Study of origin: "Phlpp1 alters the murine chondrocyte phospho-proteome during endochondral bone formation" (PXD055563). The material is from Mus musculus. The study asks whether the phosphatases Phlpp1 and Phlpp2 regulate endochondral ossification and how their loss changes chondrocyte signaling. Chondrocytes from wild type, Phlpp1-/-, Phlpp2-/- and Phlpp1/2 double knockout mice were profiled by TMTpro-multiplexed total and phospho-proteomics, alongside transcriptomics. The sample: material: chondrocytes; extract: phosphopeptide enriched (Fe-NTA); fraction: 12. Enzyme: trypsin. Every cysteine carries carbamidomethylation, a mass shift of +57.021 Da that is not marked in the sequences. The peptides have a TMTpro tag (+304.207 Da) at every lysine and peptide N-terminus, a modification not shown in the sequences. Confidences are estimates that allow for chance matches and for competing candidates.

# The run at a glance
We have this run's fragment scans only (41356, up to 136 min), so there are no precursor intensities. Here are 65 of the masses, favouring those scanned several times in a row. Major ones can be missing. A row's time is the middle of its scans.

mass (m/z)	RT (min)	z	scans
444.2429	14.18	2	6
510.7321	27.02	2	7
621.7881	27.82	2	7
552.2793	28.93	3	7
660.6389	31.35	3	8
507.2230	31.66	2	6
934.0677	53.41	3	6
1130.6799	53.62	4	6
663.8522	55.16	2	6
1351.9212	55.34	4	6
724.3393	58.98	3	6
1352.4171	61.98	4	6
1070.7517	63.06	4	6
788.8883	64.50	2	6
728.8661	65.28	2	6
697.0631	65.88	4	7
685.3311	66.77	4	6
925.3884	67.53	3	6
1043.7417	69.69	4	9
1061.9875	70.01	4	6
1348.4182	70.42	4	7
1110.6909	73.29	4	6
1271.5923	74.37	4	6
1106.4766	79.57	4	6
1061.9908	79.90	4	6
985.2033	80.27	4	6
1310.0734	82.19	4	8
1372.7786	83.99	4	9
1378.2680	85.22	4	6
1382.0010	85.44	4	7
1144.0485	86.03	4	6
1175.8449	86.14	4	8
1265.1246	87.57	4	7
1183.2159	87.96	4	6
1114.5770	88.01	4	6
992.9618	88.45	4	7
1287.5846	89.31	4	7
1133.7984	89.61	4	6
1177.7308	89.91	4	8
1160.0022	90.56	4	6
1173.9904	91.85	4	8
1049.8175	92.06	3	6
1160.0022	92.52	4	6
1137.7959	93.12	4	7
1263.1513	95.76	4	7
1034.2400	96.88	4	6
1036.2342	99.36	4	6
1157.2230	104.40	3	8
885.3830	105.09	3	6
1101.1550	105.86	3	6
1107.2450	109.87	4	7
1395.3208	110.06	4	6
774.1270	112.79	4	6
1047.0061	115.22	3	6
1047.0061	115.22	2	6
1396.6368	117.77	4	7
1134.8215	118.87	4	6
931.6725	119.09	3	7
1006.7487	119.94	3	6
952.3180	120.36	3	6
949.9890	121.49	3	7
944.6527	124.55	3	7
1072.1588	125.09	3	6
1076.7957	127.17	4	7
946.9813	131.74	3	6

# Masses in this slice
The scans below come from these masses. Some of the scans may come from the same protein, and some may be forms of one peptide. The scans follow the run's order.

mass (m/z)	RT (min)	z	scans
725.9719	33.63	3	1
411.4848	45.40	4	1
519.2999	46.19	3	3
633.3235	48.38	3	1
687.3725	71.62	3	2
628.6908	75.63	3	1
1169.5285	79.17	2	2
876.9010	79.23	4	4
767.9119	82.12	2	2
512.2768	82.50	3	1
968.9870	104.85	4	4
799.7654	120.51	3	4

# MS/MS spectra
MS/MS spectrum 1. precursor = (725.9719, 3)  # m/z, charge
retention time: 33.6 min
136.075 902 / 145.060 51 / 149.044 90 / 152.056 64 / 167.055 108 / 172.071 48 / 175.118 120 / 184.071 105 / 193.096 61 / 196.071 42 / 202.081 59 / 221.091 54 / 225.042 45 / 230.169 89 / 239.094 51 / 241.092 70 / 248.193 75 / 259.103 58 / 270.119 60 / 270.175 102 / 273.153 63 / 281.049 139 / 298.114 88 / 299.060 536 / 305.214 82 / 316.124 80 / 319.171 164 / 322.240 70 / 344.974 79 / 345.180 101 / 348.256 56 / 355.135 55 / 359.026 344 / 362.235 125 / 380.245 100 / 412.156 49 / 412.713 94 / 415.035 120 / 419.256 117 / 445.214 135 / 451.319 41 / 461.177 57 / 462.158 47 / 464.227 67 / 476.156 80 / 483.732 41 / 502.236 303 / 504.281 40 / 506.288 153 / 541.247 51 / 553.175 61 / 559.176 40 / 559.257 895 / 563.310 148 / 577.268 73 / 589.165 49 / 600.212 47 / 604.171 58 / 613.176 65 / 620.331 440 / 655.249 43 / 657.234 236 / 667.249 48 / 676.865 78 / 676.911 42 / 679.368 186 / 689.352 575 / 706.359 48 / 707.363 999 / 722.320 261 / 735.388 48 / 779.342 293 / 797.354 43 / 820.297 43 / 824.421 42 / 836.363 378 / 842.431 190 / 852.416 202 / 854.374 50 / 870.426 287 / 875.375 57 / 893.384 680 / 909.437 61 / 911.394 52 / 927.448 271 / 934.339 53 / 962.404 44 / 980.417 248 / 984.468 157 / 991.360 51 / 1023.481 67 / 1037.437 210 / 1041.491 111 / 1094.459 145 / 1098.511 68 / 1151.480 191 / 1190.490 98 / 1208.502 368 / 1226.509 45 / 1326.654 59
Possible identities:
#1 GGSGGSYGGGGSGGGYGGGS[+79.9663]GSR (probable)
Protein: Keratin, type I cytoskeletal 9 (KRT9, P35527, Homo sapiens) (or a close relative), a common contaminant
Peak assignments:
ion	m/z
imm Y	136.075
int GS	145.060
int GGG	172.071
y1	175.118
int GSG-H2O	184.071
int YG-CO	193.096
int GSG	202.081
int YG	221.091
int GSGG	259.103
whole tag	305.214
y3	319.171
b1	362.235
b2	419.256
y5-H3PO4	445.214
y6-H3PO4	502.236
b3	506.288
y7-H3PO4	559.257
b4	563.310
y6	600.212
b5	620.331
y7	657.234
a6	679.368
b6-H2O	689.352
b6	707.363
y8-H3PO4	722.320
y9-H3PO4	779.342
y8	820.297
y10-H3PO4	836.363
a7	842.431
b7-H2O	852.416
b7	870.426
y11-H3PO4	893.384
b8-H2O	909.437
b8	927.448
y10	934.339
y12-H3PO4	980.417
b9	984.468
y11	991.360
b10-H2O	1023.481
y13-H3PO4	1037.437
b10	1041.491
y14-H3PO4	1094.459
b11	1098.511
y15-H3PO4	1151.480
y16-H3PO4	1208.502

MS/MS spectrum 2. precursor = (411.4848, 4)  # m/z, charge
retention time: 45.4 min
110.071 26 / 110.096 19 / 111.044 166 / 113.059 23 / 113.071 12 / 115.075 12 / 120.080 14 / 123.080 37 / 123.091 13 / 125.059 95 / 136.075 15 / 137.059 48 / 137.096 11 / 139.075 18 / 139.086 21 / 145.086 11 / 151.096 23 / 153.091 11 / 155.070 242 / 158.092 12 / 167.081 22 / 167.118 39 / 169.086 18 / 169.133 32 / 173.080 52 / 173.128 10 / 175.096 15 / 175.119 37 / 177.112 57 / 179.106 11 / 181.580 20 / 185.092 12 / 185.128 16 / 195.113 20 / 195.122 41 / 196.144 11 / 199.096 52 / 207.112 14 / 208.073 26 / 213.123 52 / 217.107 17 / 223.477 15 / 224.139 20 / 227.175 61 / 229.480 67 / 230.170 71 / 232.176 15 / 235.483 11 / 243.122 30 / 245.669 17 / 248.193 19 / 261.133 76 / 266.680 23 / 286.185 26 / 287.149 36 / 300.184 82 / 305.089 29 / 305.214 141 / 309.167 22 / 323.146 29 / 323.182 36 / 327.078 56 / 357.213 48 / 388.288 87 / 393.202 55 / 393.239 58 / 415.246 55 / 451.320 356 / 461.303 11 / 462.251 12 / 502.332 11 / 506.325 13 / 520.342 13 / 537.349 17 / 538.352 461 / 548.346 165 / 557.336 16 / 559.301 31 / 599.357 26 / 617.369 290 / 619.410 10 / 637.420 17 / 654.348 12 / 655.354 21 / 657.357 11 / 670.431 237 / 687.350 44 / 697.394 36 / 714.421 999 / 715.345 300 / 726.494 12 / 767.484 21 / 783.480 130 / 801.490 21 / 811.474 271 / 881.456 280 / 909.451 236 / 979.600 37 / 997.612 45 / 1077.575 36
Possible identities:
#1 SRS[+79.9663]PPPVSK (probable)
Protein: Serine/arginine-rich splicing factor 2 (Srsf2, Q62093)
Peak assignments:
ion	m/z
int PP-CO	167.118
int PP	195.113
whole tag	305.214
y1	451.320
y2-H2O	520.342
y2	538.352
b2	548.346
b3-H3PO4	617.369
y3-H2O	619.410
y3	637.420
a3	687.350
b4-H3PO4	714.421
b3	715.345
b5-H3PO4	811.474
a5	881.456
b5	909.451
y7-H2O	1077.575

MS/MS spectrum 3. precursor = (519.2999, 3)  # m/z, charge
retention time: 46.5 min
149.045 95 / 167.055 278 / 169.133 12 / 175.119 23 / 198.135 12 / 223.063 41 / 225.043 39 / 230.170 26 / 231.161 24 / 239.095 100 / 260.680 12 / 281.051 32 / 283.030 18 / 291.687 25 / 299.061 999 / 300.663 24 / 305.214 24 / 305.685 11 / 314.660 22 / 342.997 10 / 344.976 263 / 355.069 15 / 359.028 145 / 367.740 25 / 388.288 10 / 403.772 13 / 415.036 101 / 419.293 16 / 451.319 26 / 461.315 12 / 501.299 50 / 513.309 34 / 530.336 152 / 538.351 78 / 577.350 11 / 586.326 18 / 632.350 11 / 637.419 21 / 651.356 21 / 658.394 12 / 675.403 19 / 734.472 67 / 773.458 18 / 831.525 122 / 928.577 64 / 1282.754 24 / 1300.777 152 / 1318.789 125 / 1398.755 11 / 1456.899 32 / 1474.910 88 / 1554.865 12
Against scan 2, the neutral mass is about 87.03 Da lighter. Recurring here: that scan's y1, y2 and y3. Shifted by that mass: that scan's b2 to 461.315 (b1 here).
Possible identities:
#1 RS[+79.9663]PPPVSK (confident)
Protein: Serine/arginine-rich splicing factor 2 (Srsf2, Q62093)
Peak assignments:
ion	m/z
b1²⁺	231.161
whole tag	305.214
b2²⁺	314.660
y4²⁺	367.740
y1	451.319
b1	461.315
b2-H3PO4	530.336
y2	538.351
y3	637.419
y4	734.472
y5	831.525
y6	928.577

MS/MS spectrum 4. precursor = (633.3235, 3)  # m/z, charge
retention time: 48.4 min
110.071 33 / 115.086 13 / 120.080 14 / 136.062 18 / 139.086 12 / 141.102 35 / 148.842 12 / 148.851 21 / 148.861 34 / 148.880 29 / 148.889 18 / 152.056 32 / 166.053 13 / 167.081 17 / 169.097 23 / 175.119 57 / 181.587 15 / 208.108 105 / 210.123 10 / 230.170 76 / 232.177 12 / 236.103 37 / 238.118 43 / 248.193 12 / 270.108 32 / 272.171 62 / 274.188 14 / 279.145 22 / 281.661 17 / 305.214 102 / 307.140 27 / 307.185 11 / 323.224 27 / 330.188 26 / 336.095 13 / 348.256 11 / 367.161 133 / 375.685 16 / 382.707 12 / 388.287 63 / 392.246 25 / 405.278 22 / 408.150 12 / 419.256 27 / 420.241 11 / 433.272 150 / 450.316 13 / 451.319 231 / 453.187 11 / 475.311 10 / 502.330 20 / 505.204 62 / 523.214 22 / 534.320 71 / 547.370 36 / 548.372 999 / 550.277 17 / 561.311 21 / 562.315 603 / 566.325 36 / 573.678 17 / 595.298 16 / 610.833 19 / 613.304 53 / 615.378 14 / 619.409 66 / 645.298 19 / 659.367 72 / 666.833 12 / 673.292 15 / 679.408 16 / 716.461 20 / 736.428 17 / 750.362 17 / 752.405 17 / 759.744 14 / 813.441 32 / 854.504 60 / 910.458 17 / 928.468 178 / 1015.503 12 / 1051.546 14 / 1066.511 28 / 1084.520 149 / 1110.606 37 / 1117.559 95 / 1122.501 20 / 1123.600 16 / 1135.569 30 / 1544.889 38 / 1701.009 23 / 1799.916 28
Possible identities:
#1 QEPPGDSS[+79.9663]PAPK (confident)
Protein: Class E basic helix-loop-helix protein 41 (Bhlhe41, Q99PV5)
Peak assignments:
ion	m/z
int PA-CO	141.102
int PA	169.097
int PGD	270.108
whole tag	305.214
int S[+79.9663]PA	336.095
int PPGD	367.161
a1	405.278
b1	433.272
y1	451.319
a2	534.320
y2	548.372
b2	562.315
y3	619.409
b3	659.367
y4	716.461
b5	813.441
b6-H2O	910.458
b6	928.468
b7	1015.503
b8-H3PO4	1084.520

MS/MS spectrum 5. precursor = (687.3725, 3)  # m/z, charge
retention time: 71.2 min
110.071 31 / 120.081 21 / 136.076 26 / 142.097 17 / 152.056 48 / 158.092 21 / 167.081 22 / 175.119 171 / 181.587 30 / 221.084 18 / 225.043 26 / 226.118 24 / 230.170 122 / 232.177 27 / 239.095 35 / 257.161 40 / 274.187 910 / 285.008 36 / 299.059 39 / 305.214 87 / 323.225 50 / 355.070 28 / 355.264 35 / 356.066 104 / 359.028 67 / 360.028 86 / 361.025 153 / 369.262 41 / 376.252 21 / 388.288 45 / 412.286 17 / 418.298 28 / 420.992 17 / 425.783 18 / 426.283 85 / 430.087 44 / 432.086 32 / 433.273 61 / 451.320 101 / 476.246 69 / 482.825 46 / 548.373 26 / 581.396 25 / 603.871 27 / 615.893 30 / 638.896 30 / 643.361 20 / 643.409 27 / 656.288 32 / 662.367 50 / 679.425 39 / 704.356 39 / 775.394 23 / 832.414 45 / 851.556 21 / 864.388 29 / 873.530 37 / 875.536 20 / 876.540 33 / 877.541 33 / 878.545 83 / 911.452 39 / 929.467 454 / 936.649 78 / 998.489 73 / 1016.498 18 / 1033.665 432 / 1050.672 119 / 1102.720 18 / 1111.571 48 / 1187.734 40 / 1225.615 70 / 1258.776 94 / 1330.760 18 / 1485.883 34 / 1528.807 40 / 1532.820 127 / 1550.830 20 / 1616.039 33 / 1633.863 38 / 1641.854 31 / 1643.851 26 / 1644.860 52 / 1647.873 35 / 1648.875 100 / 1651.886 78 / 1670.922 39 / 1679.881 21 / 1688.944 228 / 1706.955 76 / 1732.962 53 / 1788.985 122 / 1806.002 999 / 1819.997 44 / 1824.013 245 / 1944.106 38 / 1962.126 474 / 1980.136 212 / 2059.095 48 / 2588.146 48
Possible identities:
#1 KNLS[+79.9663]PGAVESDVR (confident)
Protein: Coatomer subunit alpha (Copa, Q8CIE6)
Peak assignments:
ion	m/z
y1-NH3	158.092
y1	175.119
int PGA	226.118
y2-NH3	257.161
y2	274.187
whole tag	305.214
b1²⁺	369.262
b2²⁺	426.283
y4	476.246
b3²⁺	482.825
b6²⁺	643.361
b8-H3PO4²⁺	679.425
y6	704.356
y7	775.394
y8	832.414
b2	851.556
y9-H2O	911.452
y9	929.467
a3	936.649
y10-H3PO4	998.489
b4-H3PO4	1033.665
y11-H3PO4	1111.571
b6-H3PO4	1187.734
y12-H3PO4	1225.615
b7-H3PO4	1258.776
b11-H3PO4	1688.944

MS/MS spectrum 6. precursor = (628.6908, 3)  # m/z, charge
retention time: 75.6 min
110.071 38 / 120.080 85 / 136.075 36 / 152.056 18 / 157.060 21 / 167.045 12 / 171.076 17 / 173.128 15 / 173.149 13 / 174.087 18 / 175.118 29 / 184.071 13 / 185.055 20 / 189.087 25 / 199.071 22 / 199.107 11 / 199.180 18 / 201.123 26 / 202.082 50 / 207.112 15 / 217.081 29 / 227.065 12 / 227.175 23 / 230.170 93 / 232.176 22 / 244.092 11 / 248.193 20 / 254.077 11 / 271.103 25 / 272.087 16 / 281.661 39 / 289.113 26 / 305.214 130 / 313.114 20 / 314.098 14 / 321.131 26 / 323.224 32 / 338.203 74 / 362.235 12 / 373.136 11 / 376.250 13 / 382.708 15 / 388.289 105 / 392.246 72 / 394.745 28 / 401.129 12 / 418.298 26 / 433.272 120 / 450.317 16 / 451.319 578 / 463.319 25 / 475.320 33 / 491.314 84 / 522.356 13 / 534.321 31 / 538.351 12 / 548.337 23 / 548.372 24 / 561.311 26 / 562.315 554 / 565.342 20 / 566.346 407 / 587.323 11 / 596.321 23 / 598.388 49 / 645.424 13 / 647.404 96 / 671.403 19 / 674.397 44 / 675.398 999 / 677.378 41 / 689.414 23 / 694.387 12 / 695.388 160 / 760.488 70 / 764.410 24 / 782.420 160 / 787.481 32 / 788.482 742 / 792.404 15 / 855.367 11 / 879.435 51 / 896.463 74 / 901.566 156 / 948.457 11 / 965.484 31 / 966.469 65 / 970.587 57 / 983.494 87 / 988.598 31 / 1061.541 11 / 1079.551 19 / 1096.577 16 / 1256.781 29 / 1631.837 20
Possible identities:
#1 QELILSNSEDK (confident)
Protein: Coatomer subunit alpha (Copa, Q8CIE6)
Peak assignments:
ion	m/z
int LS-CO	173.128
int SN-CO	174.087
int SN-H2O	184.071
int SE-CO	189.087
int SE-H2O	199.071
int LI-CO	199.180
int LS	201.123
int SN	202.082
int SE	217.081
int LI	227.175
int SNS-H2O	271.103
int SNS	289.113
whole tag	305.214
y4-H2O²⁺	382.708
b1	433.272
y1	451.319
a2	534.321
y2-H2O	548.337
b2	562.315
y2	566.346
a3	647.404
b3	675.398
y3-H2O	677.378
y3	695.388
a4	760.488
y4-H2O	764.410
y4	782.420
b4	788.482
y5-NH3	879.435
y5	896.463
b5	901.566
y6-H2O	965.484
y6-NH3	966.469
b6-H2O	970.587
y6	983.494
b6	988.598
y7-NH3	1079.551
y7	1096.577

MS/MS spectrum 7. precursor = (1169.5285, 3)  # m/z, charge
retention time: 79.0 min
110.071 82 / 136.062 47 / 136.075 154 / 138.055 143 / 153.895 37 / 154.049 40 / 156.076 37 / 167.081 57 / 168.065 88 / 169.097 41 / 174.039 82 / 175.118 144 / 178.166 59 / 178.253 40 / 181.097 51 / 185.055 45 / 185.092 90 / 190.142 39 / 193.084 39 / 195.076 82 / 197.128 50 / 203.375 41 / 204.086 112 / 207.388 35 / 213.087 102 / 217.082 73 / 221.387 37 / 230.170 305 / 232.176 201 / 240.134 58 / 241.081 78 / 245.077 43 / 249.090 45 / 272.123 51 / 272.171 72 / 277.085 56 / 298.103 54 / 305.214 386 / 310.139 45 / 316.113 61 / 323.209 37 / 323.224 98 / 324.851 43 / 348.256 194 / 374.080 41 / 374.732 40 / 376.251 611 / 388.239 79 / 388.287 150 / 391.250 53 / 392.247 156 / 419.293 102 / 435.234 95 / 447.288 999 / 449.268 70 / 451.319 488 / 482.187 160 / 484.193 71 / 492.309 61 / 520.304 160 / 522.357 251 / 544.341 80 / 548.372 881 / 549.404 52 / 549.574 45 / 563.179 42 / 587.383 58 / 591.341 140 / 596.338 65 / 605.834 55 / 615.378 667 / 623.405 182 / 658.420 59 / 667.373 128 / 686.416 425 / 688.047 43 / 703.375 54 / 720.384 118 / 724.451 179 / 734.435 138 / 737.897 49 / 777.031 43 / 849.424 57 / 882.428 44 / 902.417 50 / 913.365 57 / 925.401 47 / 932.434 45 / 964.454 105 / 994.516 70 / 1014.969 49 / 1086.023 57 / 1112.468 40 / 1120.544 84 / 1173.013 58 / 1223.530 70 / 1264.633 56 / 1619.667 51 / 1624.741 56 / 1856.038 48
Possible identities:
#1 SGAAEEDDSGVEVYY[+79.9663]REGEDEVGEPK isolated at M+2 (possible)
#2 SGAAEEDDSGVEVY[+79.9663]YREGEDEVGEPK isolated at M+2 (unlikely)
#3 SGAAEEDDS[+79.9663]GVEVYYREGEDEVGEPK isolated at M+2 (unlikely)
Protein: Protein RRP5 homolog (Pdcd11, Q6NS46)
Peak assignments (top candidate):
ion	m/z
imm Y	136.075
int AAE	272.123
int EGE-H2O	298.103
whole tag	305.214
int EGE	316.113
b1	392.247
b2	449.268
y1	451.319
a3	492.309
b3	520.304
y2	548.372
b4	591.341
b5	720.384
y4	734.435
b6	849.424
b7	964.454
b17-H2O²⁺	1112.468
b10	1223.530

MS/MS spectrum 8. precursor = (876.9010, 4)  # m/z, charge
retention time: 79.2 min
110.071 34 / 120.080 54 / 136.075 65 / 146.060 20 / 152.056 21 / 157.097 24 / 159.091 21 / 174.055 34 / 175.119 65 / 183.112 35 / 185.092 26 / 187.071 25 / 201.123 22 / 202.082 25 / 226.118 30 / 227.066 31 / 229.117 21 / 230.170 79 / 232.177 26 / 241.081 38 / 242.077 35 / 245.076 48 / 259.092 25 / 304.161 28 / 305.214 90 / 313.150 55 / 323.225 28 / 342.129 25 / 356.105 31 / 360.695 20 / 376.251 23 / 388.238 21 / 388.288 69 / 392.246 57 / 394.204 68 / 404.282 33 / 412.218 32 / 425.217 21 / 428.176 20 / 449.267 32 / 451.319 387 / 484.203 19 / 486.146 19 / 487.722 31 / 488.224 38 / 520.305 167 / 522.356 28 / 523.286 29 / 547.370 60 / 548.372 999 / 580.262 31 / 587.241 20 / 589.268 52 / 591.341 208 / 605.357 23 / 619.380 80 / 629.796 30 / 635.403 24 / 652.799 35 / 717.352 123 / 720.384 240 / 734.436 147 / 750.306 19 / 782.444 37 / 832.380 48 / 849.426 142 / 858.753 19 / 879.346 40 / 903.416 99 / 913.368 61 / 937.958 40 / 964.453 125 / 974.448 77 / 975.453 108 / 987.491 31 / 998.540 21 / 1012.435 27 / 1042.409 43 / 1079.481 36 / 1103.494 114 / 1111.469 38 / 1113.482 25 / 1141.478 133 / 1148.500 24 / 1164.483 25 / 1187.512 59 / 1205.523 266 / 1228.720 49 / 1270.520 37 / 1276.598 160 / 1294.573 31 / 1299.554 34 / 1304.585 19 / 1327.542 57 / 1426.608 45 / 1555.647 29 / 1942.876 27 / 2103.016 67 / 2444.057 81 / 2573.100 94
Possible identities:
#1 SGAAEEDDS[+79.9663]GVEVYYREGEDEVGEPK (confident)
Protein: Protein RRP5 homolog (Pdcd11, Q6NS46)
Peak assignments:
ion	m/z
imm Y	136.075
int GV	157.097
int EG	187.071
int VE-CO	201.123
int ED-H2O	227.066
int VE	229.117
int EE-H2O	241.081
int ED	245.076
int EE	259.092
whole tag	305.214
b1	392.246
b2	449.267
y1	451.319
b3	520.305
y2	548.372
b4	591.341
b5	720.384
y4	734.436
b6	849.426
y13²⁺	937.958
b7	964.453
y14²⁺	987.491
b8	1079.481
b18-NH3²⁺	1141.478
b9-H3PO4	1148.500
b10-H3PO4	1205.523
b11-H3PO4	1304.585
b21-H2O²⁺	1327.542
y15	2103.016

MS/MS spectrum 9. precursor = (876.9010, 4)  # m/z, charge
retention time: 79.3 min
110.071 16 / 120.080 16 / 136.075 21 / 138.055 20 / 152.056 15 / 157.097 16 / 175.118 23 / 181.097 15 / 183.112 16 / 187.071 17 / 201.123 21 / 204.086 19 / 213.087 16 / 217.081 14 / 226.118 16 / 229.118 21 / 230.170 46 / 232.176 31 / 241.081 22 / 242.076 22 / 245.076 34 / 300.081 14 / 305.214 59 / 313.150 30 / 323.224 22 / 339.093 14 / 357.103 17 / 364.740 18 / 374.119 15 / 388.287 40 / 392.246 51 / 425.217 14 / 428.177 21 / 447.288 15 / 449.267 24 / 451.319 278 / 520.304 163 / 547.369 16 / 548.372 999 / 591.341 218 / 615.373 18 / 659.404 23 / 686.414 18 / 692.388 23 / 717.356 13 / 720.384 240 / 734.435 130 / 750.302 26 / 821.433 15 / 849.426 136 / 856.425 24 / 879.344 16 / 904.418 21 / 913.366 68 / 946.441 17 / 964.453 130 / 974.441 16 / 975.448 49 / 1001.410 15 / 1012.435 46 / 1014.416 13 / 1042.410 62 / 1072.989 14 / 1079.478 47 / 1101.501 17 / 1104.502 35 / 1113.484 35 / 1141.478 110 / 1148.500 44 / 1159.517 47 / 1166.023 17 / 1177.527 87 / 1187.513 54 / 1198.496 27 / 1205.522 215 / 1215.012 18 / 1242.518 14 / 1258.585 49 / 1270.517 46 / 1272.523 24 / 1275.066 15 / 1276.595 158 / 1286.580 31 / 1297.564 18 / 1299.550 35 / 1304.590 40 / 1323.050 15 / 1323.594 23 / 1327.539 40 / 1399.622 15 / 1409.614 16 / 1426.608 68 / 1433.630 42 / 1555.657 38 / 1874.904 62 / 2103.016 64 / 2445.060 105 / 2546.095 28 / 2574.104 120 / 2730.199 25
Same precursor as scan 8 and at about the same time. Shared peaks include scan 8's b5, b6, b7, b8, y1, y2, y4 and y15.
Possible identities:
#1 SGAAEEDDS[+79.9663]GVEVYYREGEDEVGEPK (confident)
Protein: Protein RRP5 homolog (Pdcd11, Q6NS46)
Peak assignments:
ion	m/z
imm Y	136.075
int GV	157.097
int EG	187.071
int VE-CO	201.123
int ED-CO	217.081
int VE	229.118
int ED	245.076
whole tag	305.214
int EED	374.119
b1	392.246
b2	449.267
y1	451.319
b3	520.304
y2	548.372
b4	591.341
y3-H2O	659.404
a5	692.388
b5	720.384
y4	734.435
a6	821.433
b6	849.426
y12²⁺	856.425
b7-H2O	946.441
b7	964.453
b8	1079.478
b18-NH3²⁺	1141.478
b9-H3PO4	1148.500
b10-H3PO4	1205.522
b11-H3PO4	1304.590
b21-H2O²⁺	1327.539
b12-H3PO4	1433.630
y13	1874.904
y15	2103.016
b20-H3PO4	2445.060
b21-H3PO4	2574.104
b23-H3PO4	2730.199

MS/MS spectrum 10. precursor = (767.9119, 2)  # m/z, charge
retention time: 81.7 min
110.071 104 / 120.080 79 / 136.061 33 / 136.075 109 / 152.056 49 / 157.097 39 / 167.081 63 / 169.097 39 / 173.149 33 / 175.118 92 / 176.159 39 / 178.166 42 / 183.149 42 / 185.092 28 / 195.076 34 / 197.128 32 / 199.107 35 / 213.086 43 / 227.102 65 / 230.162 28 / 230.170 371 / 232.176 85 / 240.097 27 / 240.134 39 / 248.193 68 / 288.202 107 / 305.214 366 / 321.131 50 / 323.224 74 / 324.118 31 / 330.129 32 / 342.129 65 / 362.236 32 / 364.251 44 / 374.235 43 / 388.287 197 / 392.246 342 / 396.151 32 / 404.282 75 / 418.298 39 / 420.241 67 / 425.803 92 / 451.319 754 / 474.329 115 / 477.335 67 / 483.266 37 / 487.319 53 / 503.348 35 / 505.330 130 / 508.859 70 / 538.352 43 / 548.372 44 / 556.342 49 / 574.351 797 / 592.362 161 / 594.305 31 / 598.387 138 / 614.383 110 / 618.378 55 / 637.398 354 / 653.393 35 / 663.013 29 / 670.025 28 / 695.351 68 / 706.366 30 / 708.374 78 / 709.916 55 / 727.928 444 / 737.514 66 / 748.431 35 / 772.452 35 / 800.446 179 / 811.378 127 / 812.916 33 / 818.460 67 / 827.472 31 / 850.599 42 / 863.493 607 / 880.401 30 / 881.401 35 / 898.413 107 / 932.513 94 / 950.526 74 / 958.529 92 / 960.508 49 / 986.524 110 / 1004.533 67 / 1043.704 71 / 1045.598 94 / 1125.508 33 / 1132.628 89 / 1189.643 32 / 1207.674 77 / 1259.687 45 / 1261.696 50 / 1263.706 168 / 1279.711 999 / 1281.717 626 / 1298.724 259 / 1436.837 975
Possible identities:
#1 SIS[+79.9663]PEWK (confident)
Protein: Unconventional myosin-Ic (Myo1c, Q9WTI7)
Peak assignments:
ion	m/z
whole tag	305.214
a1	364.251
b1	392.246
y1	451.319
a2	477.335
b2-H2O	487.319
b2	505.330
b3-H3PO4	574.351
y2	637.398
y3-H2O	748.431
b5-H3PO4	800.446
y4	863.493
y5-H3PO4	932.513
b6-H3PO4	986.524
y6-H3PO4	1045.598

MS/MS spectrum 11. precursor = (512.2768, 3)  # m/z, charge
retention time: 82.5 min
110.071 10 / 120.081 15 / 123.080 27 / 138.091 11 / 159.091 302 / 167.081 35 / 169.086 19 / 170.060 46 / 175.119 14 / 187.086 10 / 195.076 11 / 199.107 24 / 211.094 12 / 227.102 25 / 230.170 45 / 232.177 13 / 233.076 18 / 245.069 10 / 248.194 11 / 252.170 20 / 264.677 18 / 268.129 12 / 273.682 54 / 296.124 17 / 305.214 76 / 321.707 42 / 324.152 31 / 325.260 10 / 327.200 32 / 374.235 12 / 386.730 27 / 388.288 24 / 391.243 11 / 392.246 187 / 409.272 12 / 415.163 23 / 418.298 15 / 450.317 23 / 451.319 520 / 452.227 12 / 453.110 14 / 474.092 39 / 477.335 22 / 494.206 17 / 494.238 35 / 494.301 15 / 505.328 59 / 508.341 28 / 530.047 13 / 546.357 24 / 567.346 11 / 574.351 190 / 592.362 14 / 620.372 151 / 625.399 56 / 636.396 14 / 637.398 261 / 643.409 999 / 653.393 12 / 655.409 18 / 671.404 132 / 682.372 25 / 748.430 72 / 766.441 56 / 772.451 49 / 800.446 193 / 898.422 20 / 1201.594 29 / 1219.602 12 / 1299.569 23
The same neutral mass as scan 10, at another charge. The peaks in common include that scan's b1, b2, y1 and y2.
Possible identities:
#1 SIS[+79.9663]PEWK (confident)
Protein: Unconventional myosin-Ic (Myo1c, Q9WTI7)
Peak assignments:
ion	m/z
imm W	159.091
int PE-CO	199.107
int PE	227.102
whole tag	305.214
b1	392.246
y1	451.319
a2	477.335
b2	505.328
b3-H3PO4	574.351
y2-NH3	620.372
y2	637.398
b4-H3PO4	671.404
y3-H2O	748.430
y3	766.441
b5-H3PO4	800.446
b5	898.422

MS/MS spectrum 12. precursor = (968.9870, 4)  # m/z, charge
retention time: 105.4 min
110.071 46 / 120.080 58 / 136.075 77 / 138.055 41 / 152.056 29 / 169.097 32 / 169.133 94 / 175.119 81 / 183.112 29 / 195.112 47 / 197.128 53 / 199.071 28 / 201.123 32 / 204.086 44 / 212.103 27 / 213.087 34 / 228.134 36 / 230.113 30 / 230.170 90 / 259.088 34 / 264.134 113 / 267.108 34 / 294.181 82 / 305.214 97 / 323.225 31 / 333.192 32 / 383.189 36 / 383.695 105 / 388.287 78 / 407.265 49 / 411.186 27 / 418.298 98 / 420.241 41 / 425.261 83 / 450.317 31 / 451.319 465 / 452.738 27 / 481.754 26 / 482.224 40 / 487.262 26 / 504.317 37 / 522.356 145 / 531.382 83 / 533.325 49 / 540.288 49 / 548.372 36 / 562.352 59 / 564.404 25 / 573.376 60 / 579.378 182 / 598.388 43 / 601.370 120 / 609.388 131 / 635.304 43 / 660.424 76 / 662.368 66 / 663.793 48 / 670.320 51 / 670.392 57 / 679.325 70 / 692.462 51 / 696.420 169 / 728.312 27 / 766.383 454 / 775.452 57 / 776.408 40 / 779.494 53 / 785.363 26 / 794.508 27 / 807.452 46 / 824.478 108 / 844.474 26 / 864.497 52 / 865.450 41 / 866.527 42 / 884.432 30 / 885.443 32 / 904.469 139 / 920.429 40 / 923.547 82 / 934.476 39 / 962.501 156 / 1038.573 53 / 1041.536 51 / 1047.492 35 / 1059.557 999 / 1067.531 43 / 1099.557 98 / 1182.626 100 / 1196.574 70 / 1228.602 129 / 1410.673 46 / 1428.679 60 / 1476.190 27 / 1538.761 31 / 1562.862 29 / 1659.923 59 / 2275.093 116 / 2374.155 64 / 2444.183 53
Possible identities:
#1 DIENQYETQITQIEHEVSSSGQEVQSSAK (confident)
Protein: Keratin, type I cytoskeletal 9 (KRT9, P35527, Homo sapiens) (or a close relative), a common contaminant
Peak assignments:
ion	m/z
imm H	110.071
imm Y	136.075
whole tag	305.214
b1	420.241
y1	451.319
y2	522.356
b2	533.325
y3	609.388
b3	662.368
y4	696.420
b4	776.408
y5-NH3	807.452
y5	824.478
b5	904.469
y6	923.547
b6	1067.531
b7	1196.574
b10	1538.761
b18-H2O	2444.183

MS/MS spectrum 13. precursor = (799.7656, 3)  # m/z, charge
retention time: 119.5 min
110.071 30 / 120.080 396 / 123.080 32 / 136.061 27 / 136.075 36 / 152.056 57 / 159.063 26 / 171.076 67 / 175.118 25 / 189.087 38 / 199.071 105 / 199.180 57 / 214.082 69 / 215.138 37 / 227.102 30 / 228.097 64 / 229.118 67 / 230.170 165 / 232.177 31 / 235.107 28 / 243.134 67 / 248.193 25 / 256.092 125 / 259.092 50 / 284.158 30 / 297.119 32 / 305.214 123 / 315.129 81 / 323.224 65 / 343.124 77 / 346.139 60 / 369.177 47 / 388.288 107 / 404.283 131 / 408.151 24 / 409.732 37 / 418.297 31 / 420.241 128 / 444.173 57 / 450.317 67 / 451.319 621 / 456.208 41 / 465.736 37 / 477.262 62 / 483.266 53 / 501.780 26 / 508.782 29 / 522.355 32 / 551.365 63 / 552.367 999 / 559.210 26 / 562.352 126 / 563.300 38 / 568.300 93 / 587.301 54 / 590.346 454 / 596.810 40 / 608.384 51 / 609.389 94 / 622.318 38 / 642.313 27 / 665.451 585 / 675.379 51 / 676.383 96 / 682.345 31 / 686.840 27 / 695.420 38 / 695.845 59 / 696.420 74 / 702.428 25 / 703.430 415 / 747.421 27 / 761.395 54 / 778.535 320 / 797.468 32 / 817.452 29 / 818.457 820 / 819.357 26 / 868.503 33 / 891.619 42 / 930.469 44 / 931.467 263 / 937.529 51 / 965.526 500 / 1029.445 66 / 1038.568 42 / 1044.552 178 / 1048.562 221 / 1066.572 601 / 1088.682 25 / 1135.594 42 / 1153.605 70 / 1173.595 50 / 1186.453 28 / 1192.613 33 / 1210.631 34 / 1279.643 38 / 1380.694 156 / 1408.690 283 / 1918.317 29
Possible identities:
#1 DGIIDFTSGS[+79.9663]ELLITK (probable)
#2 DGIIDFTS[+79.9663]GSELLITK (unlikely)
Protein: Unconventional myosin-Ic (Myo1c, Q9WTI7)
Peak assignments (top candidate):
ion	m/z
imm F	120.080
int TS-H2O	171.076
int TS	189.087
int IT	215.138
int ID	229.118
int EL	243.134
whole tag	305.214
b1	420.241
y1	451.319
b2	477.262
y2	552.367
a3	562.352
b3	590.346
y3	665.451
b4	703.430
y4	778.535
b5	818.457
y5	891.619
a6	937.529
b6	965.526
b7-H2O	1048.562
b7	1066.572
b8-H2O	1135.594
b8	1153.605
b9-H2O	1192.613
b9	1210.631
b10-H3PO4	1279.643
b11-H3PO4	1408.690

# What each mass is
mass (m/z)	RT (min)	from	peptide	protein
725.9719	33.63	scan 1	GGSGGSYGGGGSGGGYGGGS[+79.9663]GSR	KRT9 of Homo sapiens (or a close relative), a contaminant
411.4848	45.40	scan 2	SRS[+79.9663]PPPVSK	Srsf2
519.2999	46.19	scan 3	RS[+79.9663]PPPVSK	Srsf2
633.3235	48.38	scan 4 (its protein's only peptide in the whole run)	QEPPGDSS[+79.9663]PAPK	Bhlhe41 (rests on one peptide)
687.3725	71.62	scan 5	KNLS[+79.9663]PGAVESDVR	Copa
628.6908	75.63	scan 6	QELILSNSEDK	Copa
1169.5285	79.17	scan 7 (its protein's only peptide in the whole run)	SGAAEEDDSGVEVYY[+79.9663]REGEDEVGEPK isolated at M+2 (site uncertain)	Pdcd11 (rests on one peptide)
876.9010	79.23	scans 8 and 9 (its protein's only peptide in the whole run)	SGAAEEDDS[+79.9663]GVEVYYREGEDEVGEPK	Pdcd11 (rests on one peptide)
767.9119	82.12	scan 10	SIS[+79.9663]PEWK	Myo1c
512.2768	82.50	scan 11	SIS[+79.9663]PEWK	Myo1c
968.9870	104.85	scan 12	DIENQYETQITQIEHEVSSSGQEVQSSAK	KRT9 of Homo sapiens (or a close relative), a contaminant
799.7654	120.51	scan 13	DGIIDFTSGS[+79.9663]ELLITK (site uncertain)	Myo1c

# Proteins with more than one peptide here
- Scans 1 and 12: 2 peptides of Keratin, type I cytoskeletal 9 (KRT9, P35527, Homo sapiens), a common contaminant. These scans cover residues 340-368 and 491-513 of its 623 residues.
- Scans 2 and 3: 2 peptides of Serine/arginine-rich splicing factor 2 (Srsf2, Q62093). These scans cover residues 189-197 of its 221 residues.
- Scans 5 and 6: 2 peptides of Coatomer subunit alpha (Copa, Q8CIE6). These scans cover residues 170-182 and 261-271 of its 1224 residues.
- Scans 10, 11 and 13: 2 peptides of Unconventional myosin-Ic (Myo1c, Q9WTI7). These scans cover residues 862-868 and 1032-1047 of its 1063 residues.